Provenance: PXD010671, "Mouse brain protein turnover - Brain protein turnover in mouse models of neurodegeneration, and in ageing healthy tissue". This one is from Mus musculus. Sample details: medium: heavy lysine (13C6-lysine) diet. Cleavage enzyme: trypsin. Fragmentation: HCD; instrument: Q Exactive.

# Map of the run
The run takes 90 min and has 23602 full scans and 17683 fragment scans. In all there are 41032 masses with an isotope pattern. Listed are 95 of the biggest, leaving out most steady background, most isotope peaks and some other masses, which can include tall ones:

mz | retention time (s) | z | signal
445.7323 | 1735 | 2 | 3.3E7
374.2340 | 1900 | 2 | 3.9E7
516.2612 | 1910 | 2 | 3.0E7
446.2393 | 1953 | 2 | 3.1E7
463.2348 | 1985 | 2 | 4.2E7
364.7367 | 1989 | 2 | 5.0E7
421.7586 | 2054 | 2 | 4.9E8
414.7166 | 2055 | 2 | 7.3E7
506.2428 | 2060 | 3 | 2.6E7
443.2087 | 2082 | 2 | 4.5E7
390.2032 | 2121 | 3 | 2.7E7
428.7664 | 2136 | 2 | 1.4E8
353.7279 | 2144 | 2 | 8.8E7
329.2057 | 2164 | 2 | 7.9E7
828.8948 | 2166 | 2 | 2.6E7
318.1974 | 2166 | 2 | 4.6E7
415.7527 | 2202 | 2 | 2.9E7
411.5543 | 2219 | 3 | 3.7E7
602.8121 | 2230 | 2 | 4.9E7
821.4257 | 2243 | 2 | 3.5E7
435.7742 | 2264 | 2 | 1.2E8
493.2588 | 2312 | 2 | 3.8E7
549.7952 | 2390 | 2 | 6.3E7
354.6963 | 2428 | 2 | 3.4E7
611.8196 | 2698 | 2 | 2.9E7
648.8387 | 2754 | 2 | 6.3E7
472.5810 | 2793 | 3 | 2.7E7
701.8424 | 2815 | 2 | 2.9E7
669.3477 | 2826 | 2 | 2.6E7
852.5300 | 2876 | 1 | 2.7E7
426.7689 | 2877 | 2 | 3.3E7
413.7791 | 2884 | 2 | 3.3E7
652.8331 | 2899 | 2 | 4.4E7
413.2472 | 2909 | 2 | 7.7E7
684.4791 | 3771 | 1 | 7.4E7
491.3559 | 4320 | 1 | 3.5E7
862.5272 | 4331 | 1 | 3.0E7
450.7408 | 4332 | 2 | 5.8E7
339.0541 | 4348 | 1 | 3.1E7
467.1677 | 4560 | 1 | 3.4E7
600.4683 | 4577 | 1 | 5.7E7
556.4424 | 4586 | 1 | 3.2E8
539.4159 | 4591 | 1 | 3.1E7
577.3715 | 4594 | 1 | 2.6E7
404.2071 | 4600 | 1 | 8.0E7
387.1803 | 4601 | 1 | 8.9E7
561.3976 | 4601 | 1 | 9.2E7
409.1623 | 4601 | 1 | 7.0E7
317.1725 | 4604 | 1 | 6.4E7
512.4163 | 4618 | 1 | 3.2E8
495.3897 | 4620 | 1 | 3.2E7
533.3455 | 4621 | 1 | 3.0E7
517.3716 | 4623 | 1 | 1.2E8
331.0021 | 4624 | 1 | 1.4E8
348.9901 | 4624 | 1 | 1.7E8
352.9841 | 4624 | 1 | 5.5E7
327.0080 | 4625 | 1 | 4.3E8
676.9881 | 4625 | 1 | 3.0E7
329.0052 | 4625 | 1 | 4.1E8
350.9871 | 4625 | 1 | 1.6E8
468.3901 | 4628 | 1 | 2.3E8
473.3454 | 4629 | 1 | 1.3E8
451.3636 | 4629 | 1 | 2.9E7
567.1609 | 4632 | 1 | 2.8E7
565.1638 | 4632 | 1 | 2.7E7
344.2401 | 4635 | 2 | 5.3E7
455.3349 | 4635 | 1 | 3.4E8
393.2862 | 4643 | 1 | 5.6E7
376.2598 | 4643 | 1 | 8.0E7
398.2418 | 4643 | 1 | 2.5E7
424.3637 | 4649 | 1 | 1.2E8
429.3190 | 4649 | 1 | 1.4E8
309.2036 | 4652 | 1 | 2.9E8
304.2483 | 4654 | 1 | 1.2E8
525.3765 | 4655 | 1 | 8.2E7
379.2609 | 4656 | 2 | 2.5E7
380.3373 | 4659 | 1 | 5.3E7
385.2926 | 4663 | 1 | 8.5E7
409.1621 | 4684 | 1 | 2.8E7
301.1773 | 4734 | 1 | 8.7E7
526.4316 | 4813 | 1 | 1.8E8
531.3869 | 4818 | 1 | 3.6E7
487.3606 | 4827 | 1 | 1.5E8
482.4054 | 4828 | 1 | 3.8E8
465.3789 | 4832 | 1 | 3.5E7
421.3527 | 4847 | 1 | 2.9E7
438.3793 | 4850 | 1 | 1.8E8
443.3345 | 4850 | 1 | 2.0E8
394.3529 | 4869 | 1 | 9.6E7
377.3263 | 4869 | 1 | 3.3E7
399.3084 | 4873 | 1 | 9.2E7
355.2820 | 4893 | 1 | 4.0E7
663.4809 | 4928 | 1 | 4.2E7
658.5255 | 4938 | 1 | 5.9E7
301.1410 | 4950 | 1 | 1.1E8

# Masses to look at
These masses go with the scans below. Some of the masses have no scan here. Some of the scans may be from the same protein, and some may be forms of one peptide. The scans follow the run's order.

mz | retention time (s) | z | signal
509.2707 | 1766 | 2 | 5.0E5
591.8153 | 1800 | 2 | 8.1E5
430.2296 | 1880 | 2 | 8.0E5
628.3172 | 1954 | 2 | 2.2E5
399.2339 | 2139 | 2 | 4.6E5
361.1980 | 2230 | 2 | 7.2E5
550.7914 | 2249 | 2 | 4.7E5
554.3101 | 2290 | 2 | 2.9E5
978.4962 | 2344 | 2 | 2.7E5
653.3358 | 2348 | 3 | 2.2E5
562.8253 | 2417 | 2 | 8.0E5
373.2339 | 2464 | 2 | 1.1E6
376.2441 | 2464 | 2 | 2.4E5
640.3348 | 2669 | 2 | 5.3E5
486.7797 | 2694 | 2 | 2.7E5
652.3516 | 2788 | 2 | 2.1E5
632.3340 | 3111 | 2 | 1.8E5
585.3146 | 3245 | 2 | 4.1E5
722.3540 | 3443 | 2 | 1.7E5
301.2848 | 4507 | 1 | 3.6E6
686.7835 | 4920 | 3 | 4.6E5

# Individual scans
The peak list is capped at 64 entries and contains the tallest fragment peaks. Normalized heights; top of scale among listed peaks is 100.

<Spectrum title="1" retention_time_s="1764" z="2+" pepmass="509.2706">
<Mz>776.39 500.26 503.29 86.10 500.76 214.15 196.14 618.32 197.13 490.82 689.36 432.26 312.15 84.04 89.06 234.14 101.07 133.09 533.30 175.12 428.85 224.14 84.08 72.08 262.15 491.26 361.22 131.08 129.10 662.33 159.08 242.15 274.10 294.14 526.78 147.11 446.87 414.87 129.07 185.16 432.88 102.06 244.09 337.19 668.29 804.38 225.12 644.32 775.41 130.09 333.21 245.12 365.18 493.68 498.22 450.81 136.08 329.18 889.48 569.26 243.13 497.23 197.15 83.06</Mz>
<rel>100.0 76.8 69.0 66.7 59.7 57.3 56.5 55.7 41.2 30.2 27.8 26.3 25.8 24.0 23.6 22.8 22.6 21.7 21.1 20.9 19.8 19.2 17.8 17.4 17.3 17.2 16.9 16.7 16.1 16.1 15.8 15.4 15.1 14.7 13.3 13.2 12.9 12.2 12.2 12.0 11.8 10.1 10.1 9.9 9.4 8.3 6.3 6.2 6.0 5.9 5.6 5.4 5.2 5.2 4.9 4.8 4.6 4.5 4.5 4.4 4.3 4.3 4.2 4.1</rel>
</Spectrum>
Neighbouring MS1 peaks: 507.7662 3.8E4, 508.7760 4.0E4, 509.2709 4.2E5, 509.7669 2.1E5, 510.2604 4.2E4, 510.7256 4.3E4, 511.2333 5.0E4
Peptide candidates: {"QLSADAAVSR": 0.99}
Identified fragments: 72.08 -> imm V | 84.04 -> imm Q-NH3 | 86.10 -> imm L/I | 101.07 -> a1 | 131.08 -> internal-SA-CO | 159.08 -> internal-SA | 175.12 -> y1 | 214.15 -> a2 | 224.14 -> b2-H2O | 225.12 -> b2-NH3 | 242.15 -> b2 | 245.12 -> y2-NH3 | 262.15 -> y2 | 274.10 -> internal-SAD | 312.15 -> b3-NH3 | 329.18 -> b3 | 361.22 -> y3 | 432.26 -> y4 | 497.23 -> b5-H2O | 498.22 -> b5-NH3 | 500.26 -> p-H2O++ | 500.76 -> p-NH3++ | 503.29 -> y5 | 569.26 -> b6-NH3 | 618.32 -> y6 | 689.36 -> y7 | 776.39 -> y8 | 889.48 -> y9
Looks chimeric with: QDLEAEVSK [z=2] - 147.11 -> y1 | 234.14 -> y2 | 244.09 -> b2 | 333.21 -> y3 | 533.30 -> y5 | 662.33 -> y6 | 775.41 -> y7

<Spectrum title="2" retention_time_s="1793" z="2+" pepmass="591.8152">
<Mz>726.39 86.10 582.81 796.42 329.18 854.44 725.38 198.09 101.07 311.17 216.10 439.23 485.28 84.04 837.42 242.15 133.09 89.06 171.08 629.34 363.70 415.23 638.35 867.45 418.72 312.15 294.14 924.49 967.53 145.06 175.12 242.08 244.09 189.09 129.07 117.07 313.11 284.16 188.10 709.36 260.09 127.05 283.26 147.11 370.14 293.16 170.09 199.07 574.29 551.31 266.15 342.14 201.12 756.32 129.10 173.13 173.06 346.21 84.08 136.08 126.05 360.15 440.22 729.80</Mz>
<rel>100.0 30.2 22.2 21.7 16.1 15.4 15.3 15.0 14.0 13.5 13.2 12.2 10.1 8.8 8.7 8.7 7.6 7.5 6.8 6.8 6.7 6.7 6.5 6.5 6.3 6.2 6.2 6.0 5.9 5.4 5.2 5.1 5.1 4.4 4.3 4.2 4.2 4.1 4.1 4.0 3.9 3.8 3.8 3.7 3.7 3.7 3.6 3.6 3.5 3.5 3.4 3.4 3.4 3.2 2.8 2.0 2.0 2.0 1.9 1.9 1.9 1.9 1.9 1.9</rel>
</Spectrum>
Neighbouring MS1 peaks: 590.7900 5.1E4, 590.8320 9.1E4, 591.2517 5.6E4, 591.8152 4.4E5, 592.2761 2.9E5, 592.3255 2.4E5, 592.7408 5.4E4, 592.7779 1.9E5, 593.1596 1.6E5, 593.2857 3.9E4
Peptide candidates: {"QSIQPGSPVNR": 0.99}
Identified fragments: 84.04 -> imm Q-NH3 | 86.10 -> imm L/I | 101.07 -> a1 | 173.13 -> internal-SI-CO | 175.12 -> y1 | 188.10 -> a2 | 198.09 -> b2-H2O | 199.07 -> b2-NH3 | 201.12 -> internal-SI | 216.10 -> b2 | 242.15 -> internal-IQ | 266.15 -> internal-SPV-H2O | 284.16 -> internal-SPV | 311.17 -> b3-H2O | 312.15 -> b3-NH3 | 329.18 -> b3 | 363.70 -> y7++ | 418.72 -> y8-H2O++ | 439.23 -> b4-H2O | 485.28 -> y4 | 582.81 -> p-H2O++ | 629.34 -> y6 | 709.36 -> y7-NH3 | 726.39 -> y7 | 837.42 -> y8-NH3 | 854.44 -> y8 | 967.53 -> y9
Looks chimeric with: GSDGAASSYQLK [z=2] - 145.06 -> b2 | 147.11 -> y1 | 260.09 -> b3 | 551.31 -> y4 | 638.35 -> y5 | 725.38 -> y6 | 796.42 -> y7 | 867.45 -> y8

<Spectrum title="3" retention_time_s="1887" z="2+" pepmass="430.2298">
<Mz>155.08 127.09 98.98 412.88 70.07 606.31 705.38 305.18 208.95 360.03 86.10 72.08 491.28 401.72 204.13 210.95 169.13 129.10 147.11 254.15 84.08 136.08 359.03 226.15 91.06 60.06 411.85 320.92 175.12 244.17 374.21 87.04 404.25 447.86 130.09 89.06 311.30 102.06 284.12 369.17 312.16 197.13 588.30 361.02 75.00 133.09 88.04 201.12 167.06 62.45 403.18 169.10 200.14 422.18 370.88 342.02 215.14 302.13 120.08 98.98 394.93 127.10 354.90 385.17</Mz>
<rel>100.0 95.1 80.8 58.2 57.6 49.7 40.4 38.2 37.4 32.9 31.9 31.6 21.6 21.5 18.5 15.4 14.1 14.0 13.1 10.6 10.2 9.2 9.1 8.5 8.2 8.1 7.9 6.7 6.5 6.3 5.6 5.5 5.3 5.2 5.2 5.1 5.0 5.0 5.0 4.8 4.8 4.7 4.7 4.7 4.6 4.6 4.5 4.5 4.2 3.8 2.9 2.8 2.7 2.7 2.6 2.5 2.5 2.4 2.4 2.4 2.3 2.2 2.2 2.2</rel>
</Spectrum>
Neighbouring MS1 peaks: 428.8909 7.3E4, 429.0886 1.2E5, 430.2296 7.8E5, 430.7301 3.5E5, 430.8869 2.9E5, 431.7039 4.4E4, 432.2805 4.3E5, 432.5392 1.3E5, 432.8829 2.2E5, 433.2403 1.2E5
Peptide candidates: {"GPVDSVTGK": 0.99}
Identified fragments: 70.07 -> imm P | 72.08 -> imm V | 84.08 -> imm K-NH3 | 88.04 -> imm D | 127.09 -> a2 | 129.10 -> y1-H2O | 130.09 -> y1-NH3 | 147.11 -> y1 | 155.08 -> b2 | 169.13 -> internal-PV-CO | 197.13 -> internal-PV | 201.12 -> internal-VT | 204.13 -> y2 | 226.15 -> a3 | 254.15 -> b3 | 284.12 -> internal-VDS-H2O | 302.13 -> internal-VDS | 305.18 -> y3 | 312.16 -> internal-PVD | 369.17 -> b4 | 401.72 -> y8++ | 403.18 -> internal-DSVT | 404.25 -> y4 | 491.28 -> y5 | 588.30 -> y6-H2O | 606.31 -> y6 | 705.38 -> y7

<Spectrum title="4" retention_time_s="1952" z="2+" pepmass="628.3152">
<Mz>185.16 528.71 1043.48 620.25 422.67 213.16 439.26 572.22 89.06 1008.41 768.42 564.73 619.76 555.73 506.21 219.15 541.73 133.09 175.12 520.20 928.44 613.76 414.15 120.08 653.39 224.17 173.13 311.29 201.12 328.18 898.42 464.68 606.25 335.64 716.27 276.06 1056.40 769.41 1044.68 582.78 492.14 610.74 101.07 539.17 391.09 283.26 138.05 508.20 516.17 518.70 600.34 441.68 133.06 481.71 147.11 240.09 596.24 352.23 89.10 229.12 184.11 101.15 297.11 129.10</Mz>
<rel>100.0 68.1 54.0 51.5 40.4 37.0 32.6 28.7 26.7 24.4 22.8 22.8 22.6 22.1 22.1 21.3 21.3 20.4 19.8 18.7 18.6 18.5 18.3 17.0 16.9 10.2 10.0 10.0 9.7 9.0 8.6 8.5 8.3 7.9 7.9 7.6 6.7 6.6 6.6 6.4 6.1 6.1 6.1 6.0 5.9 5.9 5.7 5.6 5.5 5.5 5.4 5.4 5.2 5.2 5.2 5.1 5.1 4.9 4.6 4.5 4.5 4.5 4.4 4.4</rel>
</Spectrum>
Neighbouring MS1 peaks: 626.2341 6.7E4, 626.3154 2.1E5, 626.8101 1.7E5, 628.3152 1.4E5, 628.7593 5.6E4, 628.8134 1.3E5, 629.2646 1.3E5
Peptide candidates: {"VLDC[Carbamidomethyl]DTISQAK[Label:13C(6)]": 0.99}
Identified fragments: 101.07 -> imm Q | 185.16 -> a2 | 213.16 -> b2 | 224.17 -> y2 | 328.18 -> b3 | 352.23 -> y3 | 391.09 -> internal-DC[Carbamidomethyl]D | 439.26 -> y4 | 653.39 -> y6 | 768.42 -> y7 | 928.44 -> y8 | 1043.48 -> y9

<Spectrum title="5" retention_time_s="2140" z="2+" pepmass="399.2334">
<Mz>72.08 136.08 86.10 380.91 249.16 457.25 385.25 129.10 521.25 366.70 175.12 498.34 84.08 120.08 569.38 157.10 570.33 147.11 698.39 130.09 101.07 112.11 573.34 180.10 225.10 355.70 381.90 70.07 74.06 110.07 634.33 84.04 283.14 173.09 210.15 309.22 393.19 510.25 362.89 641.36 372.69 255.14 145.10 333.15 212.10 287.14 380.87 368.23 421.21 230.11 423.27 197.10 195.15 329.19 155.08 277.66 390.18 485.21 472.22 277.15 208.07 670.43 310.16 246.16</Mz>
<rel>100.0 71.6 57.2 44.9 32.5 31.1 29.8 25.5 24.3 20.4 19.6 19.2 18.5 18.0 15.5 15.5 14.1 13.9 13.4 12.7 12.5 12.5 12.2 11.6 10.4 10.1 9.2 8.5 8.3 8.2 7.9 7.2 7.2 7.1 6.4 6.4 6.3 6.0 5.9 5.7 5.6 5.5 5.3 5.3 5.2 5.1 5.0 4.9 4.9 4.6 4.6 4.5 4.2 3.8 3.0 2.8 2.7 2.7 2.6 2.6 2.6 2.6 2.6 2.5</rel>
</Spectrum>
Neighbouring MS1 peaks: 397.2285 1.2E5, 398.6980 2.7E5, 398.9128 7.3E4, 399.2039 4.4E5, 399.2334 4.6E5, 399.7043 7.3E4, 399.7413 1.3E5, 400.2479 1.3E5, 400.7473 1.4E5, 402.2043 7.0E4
Peptide candidates: {"VGAFNVGK[Label:13C(6)]": 0.90}
Identified fragments: 72.08 -> imm V | 120.08 -> imm F | 129.10 -> a2 | 157.10 -> b2 | 210.15 -> y2 | 309.22 -> y3 | 333.15 -> internal-AFN | 390.18 -> internal-GAFN | 423.27 -> y4 | 472.22 -> b5-NH3 | 570.33 -> y5 | 698.39 -> y7

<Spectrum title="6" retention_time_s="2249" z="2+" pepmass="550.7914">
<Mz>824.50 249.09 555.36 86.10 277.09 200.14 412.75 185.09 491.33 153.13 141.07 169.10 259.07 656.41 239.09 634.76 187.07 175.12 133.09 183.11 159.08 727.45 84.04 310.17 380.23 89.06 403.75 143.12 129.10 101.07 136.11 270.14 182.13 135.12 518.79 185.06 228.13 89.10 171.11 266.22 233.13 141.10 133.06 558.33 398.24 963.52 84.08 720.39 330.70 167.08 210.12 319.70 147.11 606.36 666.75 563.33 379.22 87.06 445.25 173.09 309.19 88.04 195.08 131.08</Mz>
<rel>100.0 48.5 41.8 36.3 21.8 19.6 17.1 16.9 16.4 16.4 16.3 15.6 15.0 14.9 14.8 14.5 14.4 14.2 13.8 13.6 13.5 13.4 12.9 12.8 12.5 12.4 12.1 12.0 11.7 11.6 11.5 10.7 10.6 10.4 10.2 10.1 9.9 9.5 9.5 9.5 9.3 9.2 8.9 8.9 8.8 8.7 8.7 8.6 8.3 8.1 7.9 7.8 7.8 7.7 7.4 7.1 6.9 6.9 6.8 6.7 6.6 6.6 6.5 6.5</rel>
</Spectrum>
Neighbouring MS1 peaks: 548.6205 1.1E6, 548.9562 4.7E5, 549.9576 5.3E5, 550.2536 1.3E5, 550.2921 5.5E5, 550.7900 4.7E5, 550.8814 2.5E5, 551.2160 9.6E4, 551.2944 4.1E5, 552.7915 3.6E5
Peptide candidates: {"M[Oxidation]EPATPLAVR": 0.99}
Identified fragments: 84.04 -> imm E-H2O | 86.10 -> imm L/I | 175.12 -> y1 | 249.09 -> a2 | 259.07 -> b2-H2O | 270.14 -> internal-PAT | 277.09 -> b2 | 319.70 -> y6-H2O++ | 403.75 -> y8-H2O++ | 412.75 -> y8++ | 518.79 -> p-CH4SO++ | 555.36 -> y5 | 656.41 -> y6 | 727.45 -> y7 | 824.50 -> y8

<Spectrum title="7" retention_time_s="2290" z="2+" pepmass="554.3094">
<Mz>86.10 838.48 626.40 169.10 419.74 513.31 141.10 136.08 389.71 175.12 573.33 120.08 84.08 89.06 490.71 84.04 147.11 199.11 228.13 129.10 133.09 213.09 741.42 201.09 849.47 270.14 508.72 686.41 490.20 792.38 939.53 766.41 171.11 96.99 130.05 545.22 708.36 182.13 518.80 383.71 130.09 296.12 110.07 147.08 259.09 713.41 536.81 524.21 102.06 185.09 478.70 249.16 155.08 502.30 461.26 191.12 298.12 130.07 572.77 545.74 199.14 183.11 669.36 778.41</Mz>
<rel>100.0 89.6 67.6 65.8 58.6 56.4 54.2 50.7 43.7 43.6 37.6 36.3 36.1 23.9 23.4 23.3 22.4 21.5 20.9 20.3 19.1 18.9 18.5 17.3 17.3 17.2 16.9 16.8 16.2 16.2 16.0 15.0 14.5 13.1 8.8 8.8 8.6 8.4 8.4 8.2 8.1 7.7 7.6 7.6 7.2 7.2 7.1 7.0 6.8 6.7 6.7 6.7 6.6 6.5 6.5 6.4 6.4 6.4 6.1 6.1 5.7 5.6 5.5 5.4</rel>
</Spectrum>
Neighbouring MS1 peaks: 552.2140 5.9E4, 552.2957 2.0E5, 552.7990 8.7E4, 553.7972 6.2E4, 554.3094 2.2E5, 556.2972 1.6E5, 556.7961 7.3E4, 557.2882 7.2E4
Peptide candidates: {"APTPDLPIQR": 0.99}
Identified fragments: 84.04 -> imm Q-NH3 | 86.10 -> imm L/I | 141.10 -> a2 | 169.10 -> b2 | 171.11 -> internal-PT-CO | 175.12 -> y1 | 185.09 -> internal-PD-CO | 199.11 -> internal-PT | 213.09 -> internal-PD | 270.14 -> b3 | 419.74 -> y7++ | 461.26 -> y8-H2O++ | 513.31 -> y4 | 626.40 -> y5 | 741.42 -> y6 | 838.48 -> y7 | 939.53 -> y8

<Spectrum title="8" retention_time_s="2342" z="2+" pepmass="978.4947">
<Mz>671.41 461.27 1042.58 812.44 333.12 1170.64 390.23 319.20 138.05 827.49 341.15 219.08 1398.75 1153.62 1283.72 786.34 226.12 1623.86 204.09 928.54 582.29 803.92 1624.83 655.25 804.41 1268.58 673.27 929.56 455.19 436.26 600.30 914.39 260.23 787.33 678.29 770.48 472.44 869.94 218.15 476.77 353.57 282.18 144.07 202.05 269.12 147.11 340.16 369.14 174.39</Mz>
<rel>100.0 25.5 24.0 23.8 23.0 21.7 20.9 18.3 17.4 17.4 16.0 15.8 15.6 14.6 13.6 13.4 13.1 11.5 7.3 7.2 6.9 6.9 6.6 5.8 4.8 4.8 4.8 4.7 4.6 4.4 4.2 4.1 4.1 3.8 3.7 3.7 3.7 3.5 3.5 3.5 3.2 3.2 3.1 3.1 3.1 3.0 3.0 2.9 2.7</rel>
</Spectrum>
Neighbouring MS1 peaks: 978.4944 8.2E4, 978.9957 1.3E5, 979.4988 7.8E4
Peptide candidates: {"AM[Oxidation]NPQDLQNTGVPIAATAK": 0.99}
Identified fragments: 147.11 -> y1 | 218.15 -> y2 | 219.08 -> b2 | 226.12 -> internal-PQ | 269.12 -> b3-CH4SO | 282.18 -> internal-PIA | 319.20 -> y3 | 333.12 -> b3 | 340.16 -> internal-NPQ | 341.15 -> internal-PQD | 390.23 -> y4 | 455.19 -> internal-NPQD | 461.27 -> y5 | 582.29 -> internal-PQDLQ | 655.25 -> b6-H2O | 671.41 -> y7 | 673.27 -> b6 | 770.48 -> y8 | 786.34 -> b7 | 803.92 -> y16-NH3++ | 812.44 -> y16++ | 827.49 -> y9 | 914.39 -> b8 | 928.54 -> y10 | 1042.58 -> y11 | 1153.62 -> y12-NH3 | 1170.64 -> y12 | 1283.72 -> y13 | 1398.75 -> y14 | 1623.86 -> y16

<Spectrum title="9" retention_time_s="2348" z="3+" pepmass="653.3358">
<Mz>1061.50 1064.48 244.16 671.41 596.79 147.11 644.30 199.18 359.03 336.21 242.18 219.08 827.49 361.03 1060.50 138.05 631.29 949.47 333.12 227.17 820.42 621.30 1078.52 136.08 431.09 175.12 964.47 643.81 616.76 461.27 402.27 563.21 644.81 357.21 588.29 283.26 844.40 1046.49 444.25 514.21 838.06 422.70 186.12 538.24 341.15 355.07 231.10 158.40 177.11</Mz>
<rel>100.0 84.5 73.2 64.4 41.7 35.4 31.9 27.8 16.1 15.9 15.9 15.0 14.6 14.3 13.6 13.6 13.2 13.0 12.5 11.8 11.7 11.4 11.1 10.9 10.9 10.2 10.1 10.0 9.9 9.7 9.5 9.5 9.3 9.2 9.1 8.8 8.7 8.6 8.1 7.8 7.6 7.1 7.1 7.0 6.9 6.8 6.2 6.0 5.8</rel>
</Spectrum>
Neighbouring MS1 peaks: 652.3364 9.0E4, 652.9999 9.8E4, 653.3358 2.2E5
Peptide candidates: {"AM[Oxidation]NPQDLQNTGVPIAATAK as its M+2 isotope": 0.80, "other": 0.20}
Identified fragments: 147.11 -> y1 | 219.08 -> b2 | 333.12 -> b3 | 336.21 -> y7++ | 444.25 -> y5-NH3 | 461.27 -> y5 | 671.41 -> y7 | 827.49 -> y9

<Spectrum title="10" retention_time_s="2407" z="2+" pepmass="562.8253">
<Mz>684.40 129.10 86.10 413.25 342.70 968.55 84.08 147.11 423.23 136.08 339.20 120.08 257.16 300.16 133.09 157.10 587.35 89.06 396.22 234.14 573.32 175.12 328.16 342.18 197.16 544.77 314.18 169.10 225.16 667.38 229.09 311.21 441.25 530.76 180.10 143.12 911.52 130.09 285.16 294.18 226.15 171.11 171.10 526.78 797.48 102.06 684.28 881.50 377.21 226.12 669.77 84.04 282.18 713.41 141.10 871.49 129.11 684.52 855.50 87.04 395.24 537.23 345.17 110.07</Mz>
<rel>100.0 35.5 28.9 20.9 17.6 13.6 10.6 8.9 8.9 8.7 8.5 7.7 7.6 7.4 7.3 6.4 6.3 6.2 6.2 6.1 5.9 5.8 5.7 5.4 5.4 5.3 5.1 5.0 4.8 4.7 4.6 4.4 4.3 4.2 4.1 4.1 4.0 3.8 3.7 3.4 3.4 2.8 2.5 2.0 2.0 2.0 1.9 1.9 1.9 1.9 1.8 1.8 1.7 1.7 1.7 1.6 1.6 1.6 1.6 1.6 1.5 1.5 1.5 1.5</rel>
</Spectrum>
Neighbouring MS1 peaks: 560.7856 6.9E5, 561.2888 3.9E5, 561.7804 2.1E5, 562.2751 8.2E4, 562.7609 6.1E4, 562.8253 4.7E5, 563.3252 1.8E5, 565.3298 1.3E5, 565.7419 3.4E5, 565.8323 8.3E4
Peptide candidates: {"GVGGGIPPITTR": 0.99}
Identified fragments: 86.10 -> imm L/I | 129.10 -> a2 | 143.12 -> internal-GI-CO | 157.10 -> b2 | 171.11 -> internal-GI | 175.12 -> y1 | 285.16 -> internal-GGGI | 300.16 -> a5 | 328.16 -> b5 | 342.70 -> y6++ | 377.21 -> y3 | 413.25 -> a6 | 423.23 -> b6-H2O | 441.25 -> b6 | 587.35 -> y5 | 667.38 -> y6-NH3 | 684.40 -> y6 | 797.48 -> y7 | 911.52 -> y9 | 968.55 -> y10

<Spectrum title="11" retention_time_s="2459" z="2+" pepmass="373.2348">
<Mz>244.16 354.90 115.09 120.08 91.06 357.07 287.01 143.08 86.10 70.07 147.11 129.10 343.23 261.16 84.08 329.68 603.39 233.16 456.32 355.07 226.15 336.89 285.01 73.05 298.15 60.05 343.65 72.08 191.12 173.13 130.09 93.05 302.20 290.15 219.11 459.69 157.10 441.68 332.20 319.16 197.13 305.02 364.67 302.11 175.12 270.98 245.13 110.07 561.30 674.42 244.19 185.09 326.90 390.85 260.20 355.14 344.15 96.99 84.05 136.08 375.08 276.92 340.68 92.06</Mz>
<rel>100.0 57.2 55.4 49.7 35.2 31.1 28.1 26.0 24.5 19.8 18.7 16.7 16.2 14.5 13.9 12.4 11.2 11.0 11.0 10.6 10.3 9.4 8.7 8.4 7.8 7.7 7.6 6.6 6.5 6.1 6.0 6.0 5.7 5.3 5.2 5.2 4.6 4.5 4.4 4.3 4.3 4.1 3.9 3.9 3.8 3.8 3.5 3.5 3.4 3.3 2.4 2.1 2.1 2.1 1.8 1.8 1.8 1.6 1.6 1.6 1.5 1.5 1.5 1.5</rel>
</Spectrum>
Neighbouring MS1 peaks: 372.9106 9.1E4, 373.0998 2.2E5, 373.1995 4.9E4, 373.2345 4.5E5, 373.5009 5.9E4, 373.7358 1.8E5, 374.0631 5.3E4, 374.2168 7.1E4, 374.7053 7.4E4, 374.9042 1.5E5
Peptide candidates: {"AAFLVPK": 0.99}
Identified fragments: 70.07 -> imm P | 72.08 -> imm V | 84.08 -> imm K-NH3 | 86.10 -> imm L/I | 115.09 -> a2 | 120.08 -> imm F | 129.10 -> y1-H2O | 130.09 -> y1-NH3 | 143.08 -> b2 | 147.11 -> y1 | 191.12 -> internal-AF-CO | 197.13 -> internal-VP | 219.11 -> internal-AF | 226.15 -> y2-H2O | 233.16 -> internal-FL-CO | 244.16 -> y2 | 261.16 -> internal-FL | 290.15 -> b3 | 302.20 -> y5++ | 332.20 -> internal-AFL | 343.23 -> y3 | 456.32 -> y4 | 603.39 -> y5 | 674.42 -> y6

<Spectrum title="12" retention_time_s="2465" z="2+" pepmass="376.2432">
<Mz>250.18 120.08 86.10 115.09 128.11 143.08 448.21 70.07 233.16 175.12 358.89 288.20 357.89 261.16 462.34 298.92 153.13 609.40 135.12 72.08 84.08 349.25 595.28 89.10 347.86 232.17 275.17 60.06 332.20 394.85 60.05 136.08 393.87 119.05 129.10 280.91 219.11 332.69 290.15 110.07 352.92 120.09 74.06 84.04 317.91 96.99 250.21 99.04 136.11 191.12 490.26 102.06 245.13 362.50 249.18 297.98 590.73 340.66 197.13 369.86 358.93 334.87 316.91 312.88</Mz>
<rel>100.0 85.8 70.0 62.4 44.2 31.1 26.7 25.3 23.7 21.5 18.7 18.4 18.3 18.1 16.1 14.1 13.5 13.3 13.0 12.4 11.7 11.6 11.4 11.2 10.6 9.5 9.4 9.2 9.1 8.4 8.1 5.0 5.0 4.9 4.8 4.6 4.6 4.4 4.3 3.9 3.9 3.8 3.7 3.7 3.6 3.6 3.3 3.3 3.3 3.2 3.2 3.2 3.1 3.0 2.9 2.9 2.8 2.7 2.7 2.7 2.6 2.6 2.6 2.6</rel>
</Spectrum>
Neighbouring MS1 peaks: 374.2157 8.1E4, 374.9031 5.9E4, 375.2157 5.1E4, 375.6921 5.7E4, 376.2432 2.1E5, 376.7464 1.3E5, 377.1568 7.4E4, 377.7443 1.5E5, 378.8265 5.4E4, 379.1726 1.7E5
Against scan 11, this peptide measures about 6.02 Da heavier. Shared peaks include scan 11's b2 and b3. Moved by the same mass: scan 11's y1 to 153.13, y2 to 250.18, y3 to 349.25, y4 to 462.34, y5 to 609.40.
Peptide candidates: {"AAFLVPK[Label:13C(6)]": 0.99}
Identified fragments: 70.07 -> imm P | 72.08 -> imm V | 86.10 -> imm L/I | 115.09 -> a2 | 120.08 -> imm F | 135.12 -> y1-H2O | 136.11 -> y1-NH3 | 143.08 -> b2 | 153.13 -> y1 | 191.12 -> internal-AF-CO | 197.13 -> internal-VP | 219.11 -> internal-AF | 232.17 -> y2-H2O | 233.16 -> internal-FL-CO | 250.18 -> y2 | 261.16 -> internal-FL | 290.15 -> b3 | 332.20 -> internal-AFL | 349.25 -> y3 | 462.34 -> y4 | 609.40 -> y5

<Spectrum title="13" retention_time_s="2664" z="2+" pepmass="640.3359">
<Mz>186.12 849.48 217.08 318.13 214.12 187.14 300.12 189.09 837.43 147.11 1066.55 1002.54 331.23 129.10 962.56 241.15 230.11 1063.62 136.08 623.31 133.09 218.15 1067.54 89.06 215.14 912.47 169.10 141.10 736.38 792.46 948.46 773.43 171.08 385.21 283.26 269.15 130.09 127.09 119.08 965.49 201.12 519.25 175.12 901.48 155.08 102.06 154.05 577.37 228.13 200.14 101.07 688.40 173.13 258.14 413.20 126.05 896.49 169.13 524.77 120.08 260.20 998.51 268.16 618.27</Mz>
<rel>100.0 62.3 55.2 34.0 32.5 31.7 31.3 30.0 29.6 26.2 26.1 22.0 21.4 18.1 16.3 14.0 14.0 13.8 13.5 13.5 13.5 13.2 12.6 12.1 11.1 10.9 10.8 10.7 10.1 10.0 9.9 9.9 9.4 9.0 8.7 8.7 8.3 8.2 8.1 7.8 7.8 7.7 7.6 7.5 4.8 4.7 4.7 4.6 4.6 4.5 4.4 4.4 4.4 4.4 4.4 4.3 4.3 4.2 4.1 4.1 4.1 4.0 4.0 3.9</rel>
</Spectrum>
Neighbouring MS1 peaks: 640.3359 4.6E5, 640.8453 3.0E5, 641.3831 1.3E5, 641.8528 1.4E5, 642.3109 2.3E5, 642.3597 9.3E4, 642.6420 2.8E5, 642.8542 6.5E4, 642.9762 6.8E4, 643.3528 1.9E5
Peptide candidates: {"NVTQTLM[Oxidation]DTLK": 0.99}
Identified fragments: 101.07 -> imm Q | 129.10 -> y1-H2O | 130.09 -> y1-NH3 | 147.11 -> y1 | 186.12 -> a2 | 214.12 -> b2 | 260.20 -> y2 | 524.77 -> y9-H2O++ | 623.31 -> y5 | 736.38 -> y6 | 837.43 -> y7 | 948.46 -> y8-NH3 | 965.49 -> y8 | 1002.54 -> y9-CH4SO | 1066.55 -> y9
Looks chimeric with: SETLGSQFVLAK [z=2] - 217.08 -> b2 | 218.15 -> y2 | 318.13 -> b3 | 331.23 -> y3 | 577.37 -> y5 | 792.46 -> y7 | 849.48 -> y8 | 962.56 -> y9 | 1063.62 -> y10

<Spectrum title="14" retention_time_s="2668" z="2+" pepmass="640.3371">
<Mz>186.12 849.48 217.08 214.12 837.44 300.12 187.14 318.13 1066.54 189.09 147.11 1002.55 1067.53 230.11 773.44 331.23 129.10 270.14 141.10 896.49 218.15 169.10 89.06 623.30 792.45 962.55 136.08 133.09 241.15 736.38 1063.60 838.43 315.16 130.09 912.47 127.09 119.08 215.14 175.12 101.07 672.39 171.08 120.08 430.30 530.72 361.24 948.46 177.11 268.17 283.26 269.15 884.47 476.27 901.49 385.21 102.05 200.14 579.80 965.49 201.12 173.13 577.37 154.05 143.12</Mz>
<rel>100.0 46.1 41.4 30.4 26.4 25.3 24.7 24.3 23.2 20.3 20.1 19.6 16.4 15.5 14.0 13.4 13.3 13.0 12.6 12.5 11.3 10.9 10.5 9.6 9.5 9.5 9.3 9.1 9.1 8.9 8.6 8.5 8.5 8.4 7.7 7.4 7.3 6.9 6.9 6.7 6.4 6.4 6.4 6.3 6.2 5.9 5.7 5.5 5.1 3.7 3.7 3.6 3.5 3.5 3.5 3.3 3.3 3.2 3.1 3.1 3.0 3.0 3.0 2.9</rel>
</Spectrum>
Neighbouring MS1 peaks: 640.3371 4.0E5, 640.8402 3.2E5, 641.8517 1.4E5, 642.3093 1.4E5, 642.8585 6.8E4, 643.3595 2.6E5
The same precursor as scan 13 and at about the same time. Shared peaks include that scan's b2, y1, y5, y6, y7, y8 and y9.
Peptide candidates: {"NVTQTLM[Oxidation]DTLK": 0.90}
Identified fragments: 101.07 -> imm Q | 129.10 -> y1-H2O | 130.09 -> y1-NH3 | 147.11 -> y1 | 186.12 -> a2 | 214.12 -> b2 | 315.16 -> b3 | 361.24 -> y3 | 476.27 -> y4 | 623.30 -> y5 | 672.39 -> y6-CH4SO | 736.38 -> y6 | 773.44 -> y7-CH4SO | 837.44 -> y7 | 901.49 -> y8-CH4SO | 948.46 -> y8-NH3 | 965.49 -> y8 | 1002.55 -> y9-CH4SO | 1066.54 -> y9
Looks chimeric with: SETLGSQFVLAK [z=2] - 217.08 -> b2 | 218.15 -> y2 | 318.13 -> b3 | 331.23 -> y3 | 430.30 -> y4 | 577.37 -> y5 | 792.45 -> y7 | 849.48 -> y8

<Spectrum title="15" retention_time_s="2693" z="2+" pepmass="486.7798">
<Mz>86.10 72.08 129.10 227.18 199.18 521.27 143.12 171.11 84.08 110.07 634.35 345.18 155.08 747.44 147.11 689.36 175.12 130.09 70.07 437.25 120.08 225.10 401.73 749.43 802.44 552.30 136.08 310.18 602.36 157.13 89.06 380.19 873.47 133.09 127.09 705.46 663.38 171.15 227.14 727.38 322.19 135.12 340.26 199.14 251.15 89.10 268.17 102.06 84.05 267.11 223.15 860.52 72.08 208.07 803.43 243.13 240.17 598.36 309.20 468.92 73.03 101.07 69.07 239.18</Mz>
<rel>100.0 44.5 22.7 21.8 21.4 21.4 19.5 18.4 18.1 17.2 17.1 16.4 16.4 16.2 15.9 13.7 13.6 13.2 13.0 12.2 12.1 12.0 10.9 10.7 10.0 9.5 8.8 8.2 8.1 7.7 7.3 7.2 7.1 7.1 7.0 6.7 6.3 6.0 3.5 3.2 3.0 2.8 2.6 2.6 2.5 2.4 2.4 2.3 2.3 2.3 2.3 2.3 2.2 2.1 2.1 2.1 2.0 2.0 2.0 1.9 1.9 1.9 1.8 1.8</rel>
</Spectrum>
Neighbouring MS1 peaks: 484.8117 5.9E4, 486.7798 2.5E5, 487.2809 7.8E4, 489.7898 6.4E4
Peptide candidates: {"VALHELYK": 0.99}
Identified fragments: 72.08 -> imm V | 84.05 -> imm E-H2O | 84.08 -> imm K-NH3 | 86.10 -> imm L/I | 102.06 -> imm E | 110.07 -> imm H | 129.10 -> y1-H2O | 130.09 -> y1-NH3 | 136.08 -> imm Y | 143.12 -> a2 | 147.11 -> y1 | 171.11 -> b2 | 223.15 -> internal-LH-CO | 243.13 -> internal-EL | 251.15 -> internal-LH | 267.11 -> internal-HE | 310.18 -> y2 | 322.19 -> internal-ALH | 345.18 -> y5++ | 380.19 -> internal-LHE | 401.73 -> y6++ | 437.25 -> y7++ | 552.30 -> y4 | 663.38 -> b6 | 689.36 -> y5 | 802.44 -> y6 | 873.47 -> y7
Looks chimeric with: LLIIGTTSR [z=2] - 175.12 -> y1 | 227.18 -> b2 | 340.26 -> b3 | 521.27 -> y5 | 634.35 -> y6 | 747.44 -> y7 | 860.52 -> y8

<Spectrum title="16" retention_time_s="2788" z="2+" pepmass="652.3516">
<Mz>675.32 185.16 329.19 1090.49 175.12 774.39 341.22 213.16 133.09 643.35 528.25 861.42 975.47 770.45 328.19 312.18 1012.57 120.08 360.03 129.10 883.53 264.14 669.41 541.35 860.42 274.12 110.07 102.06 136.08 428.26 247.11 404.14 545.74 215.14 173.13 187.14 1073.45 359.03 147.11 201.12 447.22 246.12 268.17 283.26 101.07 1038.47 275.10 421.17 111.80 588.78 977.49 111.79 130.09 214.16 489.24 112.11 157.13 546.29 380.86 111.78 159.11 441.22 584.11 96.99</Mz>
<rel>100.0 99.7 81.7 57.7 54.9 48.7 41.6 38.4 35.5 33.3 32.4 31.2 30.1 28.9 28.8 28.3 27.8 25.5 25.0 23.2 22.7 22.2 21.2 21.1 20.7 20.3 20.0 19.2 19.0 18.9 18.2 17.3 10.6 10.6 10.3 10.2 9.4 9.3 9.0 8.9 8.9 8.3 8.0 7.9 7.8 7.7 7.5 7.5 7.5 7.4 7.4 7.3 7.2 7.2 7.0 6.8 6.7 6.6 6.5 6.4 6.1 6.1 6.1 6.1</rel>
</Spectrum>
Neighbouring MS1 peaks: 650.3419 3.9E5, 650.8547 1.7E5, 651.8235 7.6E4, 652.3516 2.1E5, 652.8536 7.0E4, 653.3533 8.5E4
Peptide candidates: {"QYELTQLVPGR": 0.99}
Identified fragments: 101.07 -> a1 | 102.06 -> imm E | 136.08 -> imm Y | 175.12 -> y1 | 264.14 -> a2 | 274.12 -> b2-H2O | 275.10 -> b2-NH3 | 329.19 -> y3 | 341.22 -> internal-QLV | 404.14 -> b3-NH3 | 421.17 -> b3 | 428.26 -> y4 | 541.35 -> y5 | 643.35 -> p-H2O++ | 669.41 -> y6 | 770.45 -> y7 | 883.53 -> y8 | 1012.57 -> y9

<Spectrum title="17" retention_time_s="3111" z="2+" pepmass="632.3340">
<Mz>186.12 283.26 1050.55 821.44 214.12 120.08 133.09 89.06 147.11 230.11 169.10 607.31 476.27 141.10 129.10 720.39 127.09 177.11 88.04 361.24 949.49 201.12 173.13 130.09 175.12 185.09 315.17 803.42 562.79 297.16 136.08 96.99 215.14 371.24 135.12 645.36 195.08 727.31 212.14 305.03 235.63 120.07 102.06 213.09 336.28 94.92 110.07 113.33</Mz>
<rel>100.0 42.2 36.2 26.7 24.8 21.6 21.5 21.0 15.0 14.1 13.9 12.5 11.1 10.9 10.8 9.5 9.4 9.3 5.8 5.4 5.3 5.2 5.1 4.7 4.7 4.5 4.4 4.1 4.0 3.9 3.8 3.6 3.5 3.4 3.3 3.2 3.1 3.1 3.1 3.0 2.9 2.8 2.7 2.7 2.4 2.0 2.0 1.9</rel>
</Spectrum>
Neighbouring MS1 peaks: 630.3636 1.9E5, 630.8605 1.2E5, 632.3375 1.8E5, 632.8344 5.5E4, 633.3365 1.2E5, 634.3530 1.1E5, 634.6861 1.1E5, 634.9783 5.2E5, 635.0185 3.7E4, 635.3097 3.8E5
Against scan 13, the neutral mass is about 16.00 Da lighter. The peaks in common include that scan's b2 and y1. Shifted by that mass: scan 13's y5 to 607.31, y6 to 720.39, y7 to 821.44, y8 to 949.49, y9 to 1050.55.
Peptide candidates: {"NVTQTLMDTLK": 0.99}
Identified fragments: 88.04 -> imm D | 129.10 -> y1-H2O | 130.09 -> y1-NH3 | 147.11 -> y1 | 173.13 -> internal-VT-CO | 186.12 -> a2 | 201.12 -> internal-VT | 214.12 -> b2 | 215.14 -> internal-TL | 230.11 -> internal-TQ | 297.16 -> b3-H2O | 315.17 -> b3 | 361.24 -> y3 | 476.27 -> y4 | 607.31 -> y5 | 720.39 -> y6 | 803.42 -> y7-H2O | 821.44 -> y7 | 949.49 -> y8 | 1050.55 -> y9

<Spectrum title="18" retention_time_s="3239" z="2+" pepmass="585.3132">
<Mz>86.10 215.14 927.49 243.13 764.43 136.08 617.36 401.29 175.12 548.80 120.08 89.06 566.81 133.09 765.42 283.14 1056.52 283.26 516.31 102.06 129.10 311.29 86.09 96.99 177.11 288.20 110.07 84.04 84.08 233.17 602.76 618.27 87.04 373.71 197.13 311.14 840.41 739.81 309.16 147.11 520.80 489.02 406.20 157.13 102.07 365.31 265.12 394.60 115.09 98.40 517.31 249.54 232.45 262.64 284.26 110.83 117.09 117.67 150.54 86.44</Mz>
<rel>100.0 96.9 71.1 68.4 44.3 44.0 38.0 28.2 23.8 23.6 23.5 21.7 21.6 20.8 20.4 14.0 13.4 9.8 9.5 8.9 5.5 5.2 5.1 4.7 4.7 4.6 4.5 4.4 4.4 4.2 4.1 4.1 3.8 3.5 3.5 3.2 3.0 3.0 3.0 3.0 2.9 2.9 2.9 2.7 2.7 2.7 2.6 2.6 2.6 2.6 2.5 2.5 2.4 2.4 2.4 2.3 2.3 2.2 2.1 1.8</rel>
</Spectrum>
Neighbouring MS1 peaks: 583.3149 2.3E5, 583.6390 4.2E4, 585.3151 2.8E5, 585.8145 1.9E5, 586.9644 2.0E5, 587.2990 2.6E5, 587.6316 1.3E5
Peptide candidates: {"LEYFTDILR": 0.99}
Identified fragments: 84.04 -> imm E-H2O | 86.10 -> imm L/I | 102.06 -> imm E | 120.08 -> imm F | 136.08 -> imm Y | 175.12 -> y1 | 215.14 -> a2 | 243.13 -> b2 | 283.14 -> internal-YF-CO | 288.20 -> y2 | 311.14 -> internal-YF | 373.71 -> y6-H2O++ | 401.29 -> y3 | 406.20 -> b3 | 516.31 -> y4 | 617.36 -> y5 | 764.43 -> y6 | 927.49 -> y7 | 1056.52 -> y8

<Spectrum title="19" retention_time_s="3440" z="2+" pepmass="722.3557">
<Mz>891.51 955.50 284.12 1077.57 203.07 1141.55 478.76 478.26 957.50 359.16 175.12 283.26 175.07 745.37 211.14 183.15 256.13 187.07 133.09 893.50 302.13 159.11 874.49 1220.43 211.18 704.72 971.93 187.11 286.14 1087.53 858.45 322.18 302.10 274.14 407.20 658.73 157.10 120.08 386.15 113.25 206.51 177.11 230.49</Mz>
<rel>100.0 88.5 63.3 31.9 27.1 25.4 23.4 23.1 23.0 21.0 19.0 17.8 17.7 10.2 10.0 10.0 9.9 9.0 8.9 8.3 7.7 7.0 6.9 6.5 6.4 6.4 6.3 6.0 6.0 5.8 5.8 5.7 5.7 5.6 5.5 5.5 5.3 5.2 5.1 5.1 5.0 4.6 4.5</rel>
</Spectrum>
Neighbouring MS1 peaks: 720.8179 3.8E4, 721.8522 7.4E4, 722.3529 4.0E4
Peptide candidates: {"DSVGEPLYM[Oxidation]LFR as its M+1 isotope": 0.99}
Identified fragments: 120.08 -> imm F | 157.10 -> internal-VG | 159.11 -> internal-SV-CO | 175.07 -> a2 | 175.12 -> y1 | 183.15 -> internal-PL-CO | 187.07 -> internal-GE | 187.11 -> internal-SV | 203.07 -> b2 | 211.14 -> internal-PL | 274.14 -> a3 | 284.12 -> b3-H2O | 286.14 -> internal-VGE | 302.13 -> b3 | 322.18 -> y2 | 359.16 -> b4 | 478.26 -> y7++ | 478.76 -> y7++ isotope | 745.37 -> y5 | 858.45 -> y6 | 891.51 -> y7-CH4SO | 955.50 -> y7 | 1077.57 -> y9-CH4SO

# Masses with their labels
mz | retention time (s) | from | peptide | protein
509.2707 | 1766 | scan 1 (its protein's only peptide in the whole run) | QLSADAAVSR | Elfn2 (rests on one peptide)
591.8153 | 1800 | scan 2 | QSIQPGSPVNR | Plxnb1
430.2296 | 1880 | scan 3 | GPVDSVTGK | Plxnb1
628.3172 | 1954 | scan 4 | VLDC[Carbamidomethyl]DTISQAK[Label:13C(6)] | Plxnb1
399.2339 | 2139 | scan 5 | VGAFNVGK[Label:13C(6)] | Rab3gap2
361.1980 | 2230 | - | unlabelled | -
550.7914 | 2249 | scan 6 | M[Oxidation]EPATPLAVR | Rab3gap2
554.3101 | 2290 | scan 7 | APTPDLPIQR | Igdcc4
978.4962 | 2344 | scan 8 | AM[Oxidation]NPQDLQNTGVPIAATAK | Rab3gap2
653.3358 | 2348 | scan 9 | AM[Oxidation]NPQDLQNTGVPIAATAK as its M+2 isotope (uncertain) | Rab3gap2, if the peptide is right
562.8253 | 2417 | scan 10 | GVGGGIPPITTR | Plxnb1
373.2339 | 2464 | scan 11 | AAFLVPK | a variant or close relative of Rab3gap2
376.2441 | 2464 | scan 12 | AAFLVPK[Label:13C(6)] | a variant or close relative of Rab3gap2
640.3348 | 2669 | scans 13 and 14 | NVTQTLM[Oxidation]DTLK | Rab3gap2
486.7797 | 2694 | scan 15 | VALHELYK | Plxnb1
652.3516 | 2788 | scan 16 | QYELTQLVPGR | Igdcc4
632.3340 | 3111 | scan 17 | NVTQTLMDTLK | Rab3gap2
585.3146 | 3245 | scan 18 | LEYFTDILR | Plxnb1
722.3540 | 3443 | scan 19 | DSVGEPLYM[Oxidation]LFR as its M+1 isotope | Plxnb1
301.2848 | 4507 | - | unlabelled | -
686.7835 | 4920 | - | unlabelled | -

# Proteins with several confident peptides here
- Scans 2, 3, 4, 10, 15, 18 and 19: 7 peptides of Plexin-B1 (Plxnb1, Q8CJH3). These scans cover residues 176-187, 445-455, 1633-1641, 1685-1696, 1705-1713, 1755-1765 and 2070-2077 of its 2119 residues.
- Scans 5, 6, 8, 11, 12, 13, 14 and 17: 5 peptides of Rab3 GTPase-activating protein non-catalytic subunit (Rab3gap2, Q8BMG7) or of its close relatives. Scan 9 may belong here too.
- Scans 7 and 16: 2 peptides of Immunoglobulin superfamily DCC subclass member 4 (Igdcc4, Q9EQS9). These scans cover residues 700-710 and 737-746 of its 1252 residues.